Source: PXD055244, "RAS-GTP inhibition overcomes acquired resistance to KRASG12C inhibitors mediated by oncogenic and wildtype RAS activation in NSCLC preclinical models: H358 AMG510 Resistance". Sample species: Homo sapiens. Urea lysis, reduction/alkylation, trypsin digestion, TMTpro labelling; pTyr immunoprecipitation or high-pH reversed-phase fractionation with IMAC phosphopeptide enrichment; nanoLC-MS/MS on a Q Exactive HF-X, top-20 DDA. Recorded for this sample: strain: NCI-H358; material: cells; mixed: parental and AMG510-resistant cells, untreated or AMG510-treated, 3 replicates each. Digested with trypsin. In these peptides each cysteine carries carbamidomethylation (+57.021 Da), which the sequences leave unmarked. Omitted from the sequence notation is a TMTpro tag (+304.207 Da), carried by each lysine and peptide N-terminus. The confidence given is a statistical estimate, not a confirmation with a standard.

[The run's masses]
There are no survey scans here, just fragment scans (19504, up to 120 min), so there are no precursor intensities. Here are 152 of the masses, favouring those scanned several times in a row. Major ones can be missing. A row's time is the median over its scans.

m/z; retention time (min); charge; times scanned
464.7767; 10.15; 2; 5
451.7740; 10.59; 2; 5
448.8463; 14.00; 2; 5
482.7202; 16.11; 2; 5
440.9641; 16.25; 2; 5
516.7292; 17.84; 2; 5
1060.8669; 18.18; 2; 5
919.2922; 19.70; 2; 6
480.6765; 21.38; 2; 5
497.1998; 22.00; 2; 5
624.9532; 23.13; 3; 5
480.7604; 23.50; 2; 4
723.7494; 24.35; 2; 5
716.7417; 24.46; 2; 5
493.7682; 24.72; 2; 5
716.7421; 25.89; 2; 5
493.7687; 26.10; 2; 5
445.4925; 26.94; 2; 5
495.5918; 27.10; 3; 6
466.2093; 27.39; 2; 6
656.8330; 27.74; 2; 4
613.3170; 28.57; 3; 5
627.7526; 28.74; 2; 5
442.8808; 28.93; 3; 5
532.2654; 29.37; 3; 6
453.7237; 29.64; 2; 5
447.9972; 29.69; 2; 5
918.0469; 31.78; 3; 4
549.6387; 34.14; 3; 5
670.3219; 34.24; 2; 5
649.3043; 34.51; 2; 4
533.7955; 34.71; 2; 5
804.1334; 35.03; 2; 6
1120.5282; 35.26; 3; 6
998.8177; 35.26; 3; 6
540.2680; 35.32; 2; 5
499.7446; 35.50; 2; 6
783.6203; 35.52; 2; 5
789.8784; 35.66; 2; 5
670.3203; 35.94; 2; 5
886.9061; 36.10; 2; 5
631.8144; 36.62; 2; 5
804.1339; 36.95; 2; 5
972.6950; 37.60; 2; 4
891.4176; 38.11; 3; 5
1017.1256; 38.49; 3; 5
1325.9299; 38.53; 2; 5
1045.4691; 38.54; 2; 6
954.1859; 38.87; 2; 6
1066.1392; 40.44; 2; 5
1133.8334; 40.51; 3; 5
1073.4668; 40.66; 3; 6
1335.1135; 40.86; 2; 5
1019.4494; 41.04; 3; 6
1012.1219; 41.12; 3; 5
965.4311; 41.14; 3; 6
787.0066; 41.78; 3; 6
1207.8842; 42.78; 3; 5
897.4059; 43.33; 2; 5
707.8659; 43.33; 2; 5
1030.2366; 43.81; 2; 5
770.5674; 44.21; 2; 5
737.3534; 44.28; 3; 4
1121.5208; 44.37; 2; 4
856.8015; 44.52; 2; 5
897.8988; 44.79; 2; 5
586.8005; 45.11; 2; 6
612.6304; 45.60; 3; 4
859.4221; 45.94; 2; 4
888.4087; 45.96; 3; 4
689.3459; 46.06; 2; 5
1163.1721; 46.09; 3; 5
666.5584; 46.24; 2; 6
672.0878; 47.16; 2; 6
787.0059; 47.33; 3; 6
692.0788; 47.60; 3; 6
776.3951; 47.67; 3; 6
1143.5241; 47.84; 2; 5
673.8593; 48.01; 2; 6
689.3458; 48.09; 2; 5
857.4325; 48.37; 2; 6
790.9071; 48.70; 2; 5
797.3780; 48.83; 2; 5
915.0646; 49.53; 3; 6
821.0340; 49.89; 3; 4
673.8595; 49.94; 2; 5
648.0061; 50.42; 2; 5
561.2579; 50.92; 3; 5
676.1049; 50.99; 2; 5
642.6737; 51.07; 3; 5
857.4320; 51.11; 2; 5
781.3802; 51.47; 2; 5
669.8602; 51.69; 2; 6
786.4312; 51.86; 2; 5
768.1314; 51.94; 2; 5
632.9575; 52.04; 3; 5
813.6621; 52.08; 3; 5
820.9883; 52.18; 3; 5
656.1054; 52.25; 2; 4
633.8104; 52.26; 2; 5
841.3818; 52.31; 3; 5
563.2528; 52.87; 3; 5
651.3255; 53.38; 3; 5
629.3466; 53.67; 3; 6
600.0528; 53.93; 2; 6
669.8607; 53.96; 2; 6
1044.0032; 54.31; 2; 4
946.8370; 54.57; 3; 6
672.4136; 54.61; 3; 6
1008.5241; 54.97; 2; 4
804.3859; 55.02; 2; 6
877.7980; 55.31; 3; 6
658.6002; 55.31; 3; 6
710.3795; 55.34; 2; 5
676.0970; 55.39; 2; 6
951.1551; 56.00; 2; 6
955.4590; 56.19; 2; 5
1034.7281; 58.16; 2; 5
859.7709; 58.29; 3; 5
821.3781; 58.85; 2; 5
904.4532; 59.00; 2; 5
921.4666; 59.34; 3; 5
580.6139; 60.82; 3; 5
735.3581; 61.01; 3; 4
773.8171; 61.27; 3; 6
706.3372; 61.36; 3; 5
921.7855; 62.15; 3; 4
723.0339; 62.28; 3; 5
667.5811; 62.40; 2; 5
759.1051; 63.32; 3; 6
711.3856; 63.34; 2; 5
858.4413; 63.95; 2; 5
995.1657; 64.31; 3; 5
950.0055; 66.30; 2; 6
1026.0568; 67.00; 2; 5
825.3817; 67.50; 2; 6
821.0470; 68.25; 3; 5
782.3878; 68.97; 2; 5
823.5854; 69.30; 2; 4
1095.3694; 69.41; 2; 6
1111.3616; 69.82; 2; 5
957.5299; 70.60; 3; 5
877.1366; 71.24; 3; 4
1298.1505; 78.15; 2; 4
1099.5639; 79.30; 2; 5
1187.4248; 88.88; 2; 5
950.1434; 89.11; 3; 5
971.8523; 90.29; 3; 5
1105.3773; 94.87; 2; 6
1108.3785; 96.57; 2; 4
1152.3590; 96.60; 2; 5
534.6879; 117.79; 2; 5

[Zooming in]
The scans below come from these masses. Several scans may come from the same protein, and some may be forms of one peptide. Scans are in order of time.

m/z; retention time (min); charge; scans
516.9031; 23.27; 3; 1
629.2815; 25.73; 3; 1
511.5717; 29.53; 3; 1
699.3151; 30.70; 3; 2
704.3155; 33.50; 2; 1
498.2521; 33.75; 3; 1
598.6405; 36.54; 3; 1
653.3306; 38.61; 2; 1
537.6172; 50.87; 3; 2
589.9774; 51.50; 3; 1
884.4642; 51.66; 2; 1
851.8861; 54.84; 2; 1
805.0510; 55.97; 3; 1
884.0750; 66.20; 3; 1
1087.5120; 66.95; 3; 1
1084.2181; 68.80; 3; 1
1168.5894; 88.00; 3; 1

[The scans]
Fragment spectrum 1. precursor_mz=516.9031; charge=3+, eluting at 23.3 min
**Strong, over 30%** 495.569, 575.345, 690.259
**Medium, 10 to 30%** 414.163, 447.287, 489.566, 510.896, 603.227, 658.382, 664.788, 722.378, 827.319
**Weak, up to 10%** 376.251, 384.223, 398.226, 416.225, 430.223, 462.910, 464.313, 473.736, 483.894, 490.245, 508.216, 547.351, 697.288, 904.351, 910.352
Best hit: AAQM[Oxidation]HSGY[Phospho]QR
P(correct): 0.99
Source protein: RNA-binding protein 14 (RBM14, Q96PK6)
Matched peaks: 603.227: y4; 690.259: y5; 827.319: y6; 414.163: y6++; 376.251: b1; 447.287: b2; 575.345: b3; 722.378: b4; 430.223: b5++; 473.736: b6++; 910.352: y7-CH4SO; 658.382: b4-CH4SO; 547.351: a3; 495.569: parent-CH4SO+++; 510.896: parent-H2O+++

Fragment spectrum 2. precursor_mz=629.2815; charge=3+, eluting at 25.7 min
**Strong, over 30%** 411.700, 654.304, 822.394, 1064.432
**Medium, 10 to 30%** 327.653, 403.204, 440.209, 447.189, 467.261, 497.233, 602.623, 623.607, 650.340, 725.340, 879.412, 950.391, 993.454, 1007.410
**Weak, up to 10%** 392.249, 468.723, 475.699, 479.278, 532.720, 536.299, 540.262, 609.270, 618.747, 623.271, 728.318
Best hit: SSGGGY[Phospho]GGGPAGGHGGNR
P(correct): 0.99
Source protein: ATP-dependent DNA/RNA helicase DHX36 (DHX36, Q9H2U1)
Matched peaks: 403.204: y4; 540.262: y5; 654.304: y7; 327.653: y7++; 725.340: y8; 822.394: y9; 411.700: y9++; 879.412: y10; 440.209: y10++; 468.723: y11++; 993.454: y12; 497.233: y12++; 618.747: y13++; 392.249: b1; 479.278: b2; 536.299: b3; 650.340: b5; 950.391: b7; 1007.410: b8; 1064.432: b9; 623.271: parent-H2O+++; 623.607: parent-NH3+++

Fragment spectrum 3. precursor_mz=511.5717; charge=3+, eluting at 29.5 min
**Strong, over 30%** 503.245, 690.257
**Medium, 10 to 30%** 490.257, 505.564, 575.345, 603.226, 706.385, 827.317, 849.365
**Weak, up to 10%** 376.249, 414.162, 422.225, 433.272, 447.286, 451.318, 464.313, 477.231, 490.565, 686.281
Relative to scan 1, this peptide measures about 15.99 Da lighter. The peaks in common include that scan's b1, b2, b3, y4, y5, y6 and y6++. Moved by the same mass, divided by the ion's charge: that scan's b4 to 706.385, b5++ to 422.225.
Best hit: AAQMHSGY[Phospho]QR
P(correct): 0.99
Source protein: RNA-binding protein 14 (RBM14, Q96PK6)
Matched peaks: 603.226: y4; 690.257: y5; 827.317: y6; 414.162: y6++; 376.249: b1; 447.286: b2; 575.345: b3; 706.385: b4; 422.225: b5++; 505.564: parent-H2O+++

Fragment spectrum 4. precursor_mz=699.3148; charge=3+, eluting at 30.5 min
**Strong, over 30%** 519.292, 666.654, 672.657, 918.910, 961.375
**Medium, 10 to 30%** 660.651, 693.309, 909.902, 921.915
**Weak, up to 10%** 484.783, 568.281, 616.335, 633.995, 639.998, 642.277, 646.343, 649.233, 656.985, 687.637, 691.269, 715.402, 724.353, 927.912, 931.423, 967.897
Best hit: SHSVPRS[Phospho]PSQGSY[Phospho]SR
P(correct): 0.85
Next best: anything else, probability 0.15
Source protein: Pleckstrin homology domain-containing family A member 6 (PLEKHA6, Q9Y2H5)
Matched peaks: 649.233: y5; 961.375: y8; 691.269: y11++; 616.335: b3; 715.402: b4; 484.783: b6++; 568.281: b7++; 724.353: b10++; 642.277: y11-H3PO4++; 519.292: b7-H3PO4++; 666.654: parent-H3PO4+++; 693.309: parent-H2O+++

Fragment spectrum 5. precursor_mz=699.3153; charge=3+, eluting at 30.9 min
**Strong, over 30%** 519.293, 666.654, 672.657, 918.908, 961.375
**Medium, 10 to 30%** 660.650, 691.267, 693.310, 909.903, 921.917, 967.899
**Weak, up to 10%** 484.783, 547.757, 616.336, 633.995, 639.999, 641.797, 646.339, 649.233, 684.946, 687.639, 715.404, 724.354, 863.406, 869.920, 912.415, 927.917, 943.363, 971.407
Same precursor as scan 4 and at about the same time. The peaks in common include that scan's b3, b4, b6++, b10++, y5, y8 and y11++.
Best hit: SHSVPRS[Phospho]PSQGSY[Phospho]SR
P(correct): 0.85
Next best: anything else, probability 0.15
Source protein: Pleckstrin homology domain-containing family A member 6 (PLEKHA6, Q9Y2H5)
Matched peaks: 649.233: y5; 961.375: y8; 691.267: y11++; 616.336: b3; 715.404: b4; 484.783: b6++; 724.354: b10++; 943.363: y8-H2O; 519.293: b7-H3PO4++; 912.415: b14-H3PO4++; 666.654: parent-H3PO4+++; 693.310: parent-H2O+++

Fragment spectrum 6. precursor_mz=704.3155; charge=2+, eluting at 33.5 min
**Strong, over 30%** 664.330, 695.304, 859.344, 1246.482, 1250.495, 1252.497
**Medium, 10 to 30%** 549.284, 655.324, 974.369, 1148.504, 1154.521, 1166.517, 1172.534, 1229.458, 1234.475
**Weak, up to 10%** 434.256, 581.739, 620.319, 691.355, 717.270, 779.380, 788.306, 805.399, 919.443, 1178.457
Best hit: EDAANNY[Phospho]AR
P(correct): 0.99
Source protein: Tubulin alpha-1A chain (TUBA1A, Q71U36) (or a close relative)
Matched peaks: 717.270: y5; 788.306: y6; 859.344: y7; 974.369: y8; 434.256: b1; 549.284: b2; 620.319: b3; 691.355: b4; 805.399: b5; 919.443: b6; 655.324: parent-H3PO4++; 695.304: parent-H2O++

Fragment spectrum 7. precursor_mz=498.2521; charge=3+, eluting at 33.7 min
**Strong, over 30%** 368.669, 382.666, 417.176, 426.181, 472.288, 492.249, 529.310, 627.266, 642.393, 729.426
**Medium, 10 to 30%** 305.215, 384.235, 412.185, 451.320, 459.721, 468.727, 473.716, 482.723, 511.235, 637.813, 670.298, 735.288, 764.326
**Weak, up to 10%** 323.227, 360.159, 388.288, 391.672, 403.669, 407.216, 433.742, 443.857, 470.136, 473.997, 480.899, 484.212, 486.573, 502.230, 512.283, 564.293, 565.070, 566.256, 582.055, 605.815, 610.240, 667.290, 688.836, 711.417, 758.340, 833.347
Best hit: no confident match

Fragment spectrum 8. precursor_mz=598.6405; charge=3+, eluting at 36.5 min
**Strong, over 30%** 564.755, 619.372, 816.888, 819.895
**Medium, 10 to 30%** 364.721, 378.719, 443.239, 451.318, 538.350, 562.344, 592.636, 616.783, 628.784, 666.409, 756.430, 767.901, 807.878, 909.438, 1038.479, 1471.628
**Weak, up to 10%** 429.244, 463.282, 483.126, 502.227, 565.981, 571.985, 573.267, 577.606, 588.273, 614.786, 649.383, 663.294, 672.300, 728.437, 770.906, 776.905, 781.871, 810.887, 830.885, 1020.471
Best hit: SAVGHEY[Phospho]QSK
P(correct): 0.99
Source protein: Src substrate cortactin (CTTN, Q14247)
Matched peaks: 451.318: y1; 538.350: y2; 666.409: y3; 909.438: y4; 1038.479: y5; 588.273: y6++; 616.783: y7++; 463.282: b2; 619.372: b4; 756.430: b5; 378.719: b5++; 443.239: b6++; 564.755: b7++; 628.784: b8++; 672.300: b9++; 649.383: y3-NH3; 1020.471: y5-H2O; 663.294: b9-H2O++; 728.437: a5; 565.981: parent-H3PO4+++; 592.636: parent-H2O+++

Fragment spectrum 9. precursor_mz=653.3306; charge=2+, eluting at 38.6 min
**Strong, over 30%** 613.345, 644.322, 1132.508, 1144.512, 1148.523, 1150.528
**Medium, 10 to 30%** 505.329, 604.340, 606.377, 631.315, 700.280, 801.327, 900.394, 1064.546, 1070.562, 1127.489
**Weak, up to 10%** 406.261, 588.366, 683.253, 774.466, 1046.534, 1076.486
Best hit: TVTPAY[Phospho]NR
P(correct): 0.99
Source protein: Tight junction protein 1 (TJP1, Q07157)
Matched peaks: 700.280: y5; 801.327: y6; 900.394: y7; 406.261: b1; 505.329: b2; 606.377: b3; 774.466: b5; 683.253: y5-NH3; 588.366: b3-H2O; 604.340: parent-H3PO4++; 644.322: parent-H2O++

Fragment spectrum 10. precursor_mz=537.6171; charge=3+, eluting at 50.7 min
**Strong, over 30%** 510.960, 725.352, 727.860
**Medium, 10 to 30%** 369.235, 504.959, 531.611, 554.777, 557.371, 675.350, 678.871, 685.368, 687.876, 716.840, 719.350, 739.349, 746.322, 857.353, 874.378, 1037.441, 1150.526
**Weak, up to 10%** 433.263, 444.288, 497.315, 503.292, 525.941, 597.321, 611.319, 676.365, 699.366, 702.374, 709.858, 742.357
Best hit: RIYQY[Phospho]IQSR
P(correct): 0.99
Source protein: Dual specificity tyrosine-phosphorylation-regulated kinase 1A (DYRK1A, Q13627) (or a close relative)
Matched peaks: 503.292: y4; 746.322: y5; 874.378: y6; 1037.441: y7; 1150.526: y8; 369.235: b3++; 433.263: b4++; 554.777: b5++; 611.319: b6++; 675.350: b7++; 857.353: y6-NH3; 557.371: b2-NH3; 709.858: b8-H2O++; 504.959: parent-H3PO4+++; 531.611: parent-H2O+++

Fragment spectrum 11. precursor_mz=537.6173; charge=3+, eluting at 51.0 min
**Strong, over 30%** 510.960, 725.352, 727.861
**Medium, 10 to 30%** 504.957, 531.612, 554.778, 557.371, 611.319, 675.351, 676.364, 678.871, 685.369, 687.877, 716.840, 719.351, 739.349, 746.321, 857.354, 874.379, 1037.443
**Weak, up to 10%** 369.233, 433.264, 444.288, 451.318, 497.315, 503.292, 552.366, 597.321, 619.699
The same precursor as scan 10 and at about the same time. The peaks in common include that scan's b4++, b5++, b6++, b7++, y4, y5, y6 and y7.
Best hit: RIYQY[Phospho]IQSR
P(correct): 0.99
Source protein: Dual specificity tyrosine-phosphorylation-regulated kinase 1A (DYRK1A, Q13627) (or a close relative)
Matched peaks: 503.292: y4; 746.321: y5; 874.379: y6; 1037.443: y7; 369.233: b3++; 433.264: b4++; 554.778: b5++; 611.319: b6++; 675.351: b7++; 857.354: y6-NH3; 557.371: b2-NH3; 504.957: parent-H3PO4+++; 531.612: parent-H2O+++

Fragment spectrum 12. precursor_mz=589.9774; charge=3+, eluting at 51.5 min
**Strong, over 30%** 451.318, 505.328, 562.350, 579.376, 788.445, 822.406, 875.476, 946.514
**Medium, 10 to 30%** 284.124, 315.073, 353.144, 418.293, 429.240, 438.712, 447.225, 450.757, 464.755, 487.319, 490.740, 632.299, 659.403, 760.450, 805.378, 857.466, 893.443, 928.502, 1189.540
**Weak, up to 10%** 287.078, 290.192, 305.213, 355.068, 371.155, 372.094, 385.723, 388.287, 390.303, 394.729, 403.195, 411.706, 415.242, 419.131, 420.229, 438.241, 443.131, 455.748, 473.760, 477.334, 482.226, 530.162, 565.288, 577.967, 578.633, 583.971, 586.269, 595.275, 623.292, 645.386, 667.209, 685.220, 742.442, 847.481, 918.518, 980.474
Best hit: LSPGESAY[Phospho]QK
P(correct): 0.99
Source protein: Phostensin (PPP1R18, Q6NYC8)
Matched peaks: 451.318: y1; 579.376: y2; 290.192: y2++; 822.406: y3; 411.706: y3++; 893.443: y4; 447.225: y4++; 980.474: y5; 490.740: y5++; 632.299: y8++; 418.293: b1; 505.328: b2; 659.403: b4; 788.445: b5; 875.476: b6; 946.514: b7; 1189.540: b8; 562.350: y2-NH3; 805.378: y3-NH3; 403.195: y3-NH3++; 438.712: y4-NH3++; 482.226: y5-NH3++; 623.292: y8-H2O++; 487.319: b2-H2O; 857.466: b6-H2O; 928.502: b7-H2O; 390.303: a1; 477.334: a2; 760.450: a5; 847.481: a6; 918.518: a7; 583.971: parent-H2O+++; 284.124: int. PGE; 287.078: int. AY[Phospho]-CO; 315.073: int. AY[Phospho]; 371.155: int. SPGE; 372.094: int. Y[Phospho]Q; 443.131: int. AY[Phospho]Q; 530.162: int. SAY[Phospho]Q; 685.220: int. PGESAY[Phospho]; 305.213: tag ion

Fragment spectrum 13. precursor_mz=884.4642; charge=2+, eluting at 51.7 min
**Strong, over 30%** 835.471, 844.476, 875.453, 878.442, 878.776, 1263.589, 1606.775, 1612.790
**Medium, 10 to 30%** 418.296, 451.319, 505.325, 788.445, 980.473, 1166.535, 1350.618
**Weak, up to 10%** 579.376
Same neutral mass as scan 12, in a different charge state and at about the same time. The peaks in common include scan 12's b1, b2, b5, y1, y2 and y5.
Best hit: LSPGESAY[Phospho]QK
P(correct): 0.99
Source protein: Phostensin (PPP1R18, Q6NYC8)
Matched peaks: 451.319: y1; 579.376: y2; 980.473: y5; 1166.535: y7; 1263.589: y8; 1350.618: y9; 418.296: b1; 505.325: b2; 788.445: b5; 835.471: parent-H3PO4++; 875.453: parent-H2O++

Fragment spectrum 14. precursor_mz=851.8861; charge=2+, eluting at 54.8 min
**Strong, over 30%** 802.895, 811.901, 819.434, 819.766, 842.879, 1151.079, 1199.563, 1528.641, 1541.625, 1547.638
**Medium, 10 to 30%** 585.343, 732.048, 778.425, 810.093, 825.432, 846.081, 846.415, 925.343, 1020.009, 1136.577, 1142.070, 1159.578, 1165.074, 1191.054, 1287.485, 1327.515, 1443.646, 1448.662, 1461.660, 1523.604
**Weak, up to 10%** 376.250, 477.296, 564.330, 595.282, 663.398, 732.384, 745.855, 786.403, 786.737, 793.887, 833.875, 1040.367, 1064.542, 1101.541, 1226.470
Best hit: ATSVDY[Phospho]SSFADR
P(correct): 0.99
Source protein: Isoform 2 of C2 domain-containing protein 5 (C2CD5, Q86YS7-2)
Matched peaks: 595.282: y5; 925.343: y7; 1040.367: y8; 1226.470: y10; 1327.515: y11; 376.250: b1; 477.296: b2; 564.330: b3; 663.398: b4; 778.425: b5; 1528.641: b11; 802.895: parent-H3PO4++; 842.879: parent-H2O++

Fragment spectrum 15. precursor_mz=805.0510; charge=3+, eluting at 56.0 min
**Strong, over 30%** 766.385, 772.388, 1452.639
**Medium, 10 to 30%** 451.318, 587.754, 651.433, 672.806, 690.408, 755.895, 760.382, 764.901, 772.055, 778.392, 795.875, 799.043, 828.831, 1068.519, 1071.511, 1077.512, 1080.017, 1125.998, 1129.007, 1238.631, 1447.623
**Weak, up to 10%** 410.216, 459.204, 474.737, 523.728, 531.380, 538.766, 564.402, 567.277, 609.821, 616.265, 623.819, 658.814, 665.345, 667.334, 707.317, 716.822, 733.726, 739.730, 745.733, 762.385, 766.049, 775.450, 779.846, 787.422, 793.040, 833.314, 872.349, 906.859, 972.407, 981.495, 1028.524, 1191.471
Best hit: RSSS[Phospho]DEQGLSY[Phospho]SSLK picked at isotope +1
P(correct): 0.35
Next best: RSS[Phospho]SDEQGLSY[Phospho]SSLK picked at isotope +1, probability 0.30; RS[Phospho]SSDEQGLSY[Phospho]SSLK picked at isotope +1, probability 0.30
The fragments leave the site open.
Source protein: Interleukin-1 receptor accessory protein (IL1RAP, Q9NPH3)
Matched peaks for the leading candidate: 451.318: y1; 564.402: y2; 651.433: y3; 981.495: y5; 1068.519: y6; 1238.631: y8; 459.204: b5++; 523.728: b6++; 587.754: b7++; 616.265: b8++; 672.806: b9++; 410.216: b5-H3PO4++; 474.737: b6-H3PO4++; 538.766: b7-H3PO4++; 567.277: b8-H3PO4++; 623.819: b9-H3PO4++; 667.334: b10-H3PO4++; 707.317: b10-H2O++; 828.831: b11-H2O++; 872.349: b12-H2O++; 972.407: b14-H2O++; 772.055: parent-H3PO4+++; 799.043: parent-NH3+++; 772.388: parent-H3PO4+++ 13C

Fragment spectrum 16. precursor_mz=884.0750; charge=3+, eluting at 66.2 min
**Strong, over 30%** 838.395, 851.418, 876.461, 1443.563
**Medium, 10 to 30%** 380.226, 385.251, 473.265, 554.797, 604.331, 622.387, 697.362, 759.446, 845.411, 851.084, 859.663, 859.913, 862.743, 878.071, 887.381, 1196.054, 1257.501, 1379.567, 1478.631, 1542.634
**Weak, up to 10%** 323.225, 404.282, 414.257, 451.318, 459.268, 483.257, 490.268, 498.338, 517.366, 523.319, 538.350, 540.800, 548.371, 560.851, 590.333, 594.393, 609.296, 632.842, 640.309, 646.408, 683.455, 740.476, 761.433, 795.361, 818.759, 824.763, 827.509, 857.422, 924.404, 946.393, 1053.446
Best hit: AFVHWYVGEGM[Oxidation]EEGEFSEAR
P(correct): 0.98
Source protein: Tubulin alpha-1A chain (TUBA1A, Q71U36) (or a close relative)
Matched peaks: 609.296: y5; 795.361: y7; 924.404: y8; 1053.446: y9; 1257.501: y11; 1443.563: y13; 1542.634: y14; 946.393: y16++; 523.319: b2; 622.387: b3; 759.446: b4; 380.226: b4++; 473.265: b5++; 554.797: b6++; 604.331: b7++; 632.842: b8++; 697.362: b9++; 1379.567: y13-CH4SO; 1478.631: y14-CH4SO; 594.393: a3; 862.743: parent-CH4SO+++; 878.071: parent-H2O+++

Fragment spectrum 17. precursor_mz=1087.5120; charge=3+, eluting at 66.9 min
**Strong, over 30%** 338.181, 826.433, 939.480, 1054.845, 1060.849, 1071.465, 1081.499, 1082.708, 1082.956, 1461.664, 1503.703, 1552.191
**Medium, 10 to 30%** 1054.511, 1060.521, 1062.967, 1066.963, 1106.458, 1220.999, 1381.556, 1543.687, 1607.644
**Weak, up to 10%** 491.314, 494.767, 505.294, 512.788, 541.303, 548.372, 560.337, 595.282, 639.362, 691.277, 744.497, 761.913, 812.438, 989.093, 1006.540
Best hit: AELSYRGPVSGTEPEPVY[Phospho]SMEAADYR picked at isotope +2
P(correct): 0.90
Source protein: Src substrate cortactin (CTTN, Q14247)
Matched peaks: 338.181: y2; 595.282: y5; 1381.556: y11; 691.277: y11++; 1607.644: y13; 505.294: b2; 512.788: b6++; 541.303: b7++; 639.362: b9++; 761.913: b12++; 826.433: b13++; 939.480: b15++

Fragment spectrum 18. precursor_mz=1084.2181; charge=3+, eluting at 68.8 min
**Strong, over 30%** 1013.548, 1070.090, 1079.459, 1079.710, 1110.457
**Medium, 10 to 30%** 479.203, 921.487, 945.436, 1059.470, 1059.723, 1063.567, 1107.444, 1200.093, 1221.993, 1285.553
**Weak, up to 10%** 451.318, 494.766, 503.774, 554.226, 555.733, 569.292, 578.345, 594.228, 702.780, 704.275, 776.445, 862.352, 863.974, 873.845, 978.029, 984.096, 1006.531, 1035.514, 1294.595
Best hit: SSSTGNLLDKDDLAIPPPDY[Phospho]GAASR picked at isotope +2
P(correct): 0.90
Source protein: BAR/IMD domain-containing adapter protein 2 (BAIAP2, Q9UQB8)
Matched peaks: 704.275: y6; 1110.457: y10; 555.733: y10++; 1035.514: y16++; 863.974: b11++; 921.487: b12++; 978.029: b13++; 1013.548: b14++; 1070.090: b15++; 776.445: int. LDKD

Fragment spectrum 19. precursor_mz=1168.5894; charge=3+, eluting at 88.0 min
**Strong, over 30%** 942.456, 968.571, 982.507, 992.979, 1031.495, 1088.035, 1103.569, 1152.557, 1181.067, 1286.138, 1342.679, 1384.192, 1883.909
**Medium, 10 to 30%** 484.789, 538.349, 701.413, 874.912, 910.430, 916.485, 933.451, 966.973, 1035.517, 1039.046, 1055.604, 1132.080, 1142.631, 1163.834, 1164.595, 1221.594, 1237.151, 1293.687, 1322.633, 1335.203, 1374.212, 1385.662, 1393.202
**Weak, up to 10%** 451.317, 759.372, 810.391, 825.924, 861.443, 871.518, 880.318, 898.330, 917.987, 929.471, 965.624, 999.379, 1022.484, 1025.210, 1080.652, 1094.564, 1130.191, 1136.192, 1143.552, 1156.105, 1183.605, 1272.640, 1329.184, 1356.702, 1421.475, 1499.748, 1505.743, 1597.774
Best hit: IHT[Phospho]GERPFECQECGKAFCRK picked at isotope +1
P(correct): 0.40
Next best: anything else, probability 0.60
Source protein: Zinc finger protein 157 (ZNF157, P51786), if the peptide is right
Matched peaks: 451.317: y1; 1164.595: y13++; 1384.192: y17++; 1322.633: b8

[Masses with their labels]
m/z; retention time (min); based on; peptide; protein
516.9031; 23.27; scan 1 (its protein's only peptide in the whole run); AAQM[Oxidation]HSGY[Phospho]QR; RBM14 (rests on one peptide)
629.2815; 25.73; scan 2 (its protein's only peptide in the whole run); SSGGGY[Phospho]GGGPAGGHGGNR; DHX36 (rests on one peptide)
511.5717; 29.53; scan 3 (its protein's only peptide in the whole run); AAQMHSGY[Phospho]QR; RBM14 (rests on one peptide)
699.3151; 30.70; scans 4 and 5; SHSVPRS[Phospho]PSQGSY[Phospho]SR; PLEKHA6
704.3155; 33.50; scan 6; EDAANNY[Phospho]AR; TUBA1A (or a close relative)
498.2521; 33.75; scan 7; no label; -
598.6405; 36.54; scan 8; SAVGHEY[Phospho]QSK; CTTN
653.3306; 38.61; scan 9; TVTPAY[Phospho]NR; TJP1
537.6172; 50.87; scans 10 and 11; RIYQY[Phospho]IQSR; DYRK1A (or a close relative)
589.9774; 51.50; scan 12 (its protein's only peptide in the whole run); LSPGESAY[Phospho]QK; PPP1R18 (rests on one peptide)
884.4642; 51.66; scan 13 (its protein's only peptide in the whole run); LSPGESAY[Phospho]QK; PPP1R18 (rests on one peptide)
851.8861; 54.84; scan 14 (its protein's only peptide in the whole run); ATSVDY[Phospho]SSFADR; C2CD5 (rests on one peptide)
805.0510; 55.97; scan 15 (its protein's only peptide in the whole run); RSSS[Phospho]DEQGLSY[Phospho]SSLK picked at isotope +1 (site uncertain); IL1RAP (rests on one peptide)
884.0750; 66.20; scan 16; AFVHWYVGEGM[Oxidation]EEGEFSEAR; TUBA1A (or a close relative)
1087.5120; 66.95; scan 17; AELSYRGPVSGTEPEPVY[Phospho]SMEAADYR picked at isotope +2; CTTN
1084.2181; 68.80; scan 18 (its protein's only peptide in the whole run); SSSTGNLLDKDDLAIPPPDY[Phospho]GAASR picked at isotope +2; BAIAP2 (rests on one peptide)
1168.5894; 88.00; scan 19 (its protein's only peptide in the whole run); IHT[Phospho]GERPFECQECGKAFCRK picked at isotope +1 (only a guess); ZNF157, if the peptide is right (rests on one peptide)

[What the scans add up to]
- Scans 6 and 16: 2 peptides of Tubulin alpha-1A chain (TUBA1A, Q71U36). These scans cover residues 97-105 and 403-422 of its 451 residues. Each could also come from a close relative.
- Scans 8 and 17: 2 peptides of Src substrate cortactin (CTTN, Q14247). These scans cover residues 98-107 and 429-454 of its 550 residues.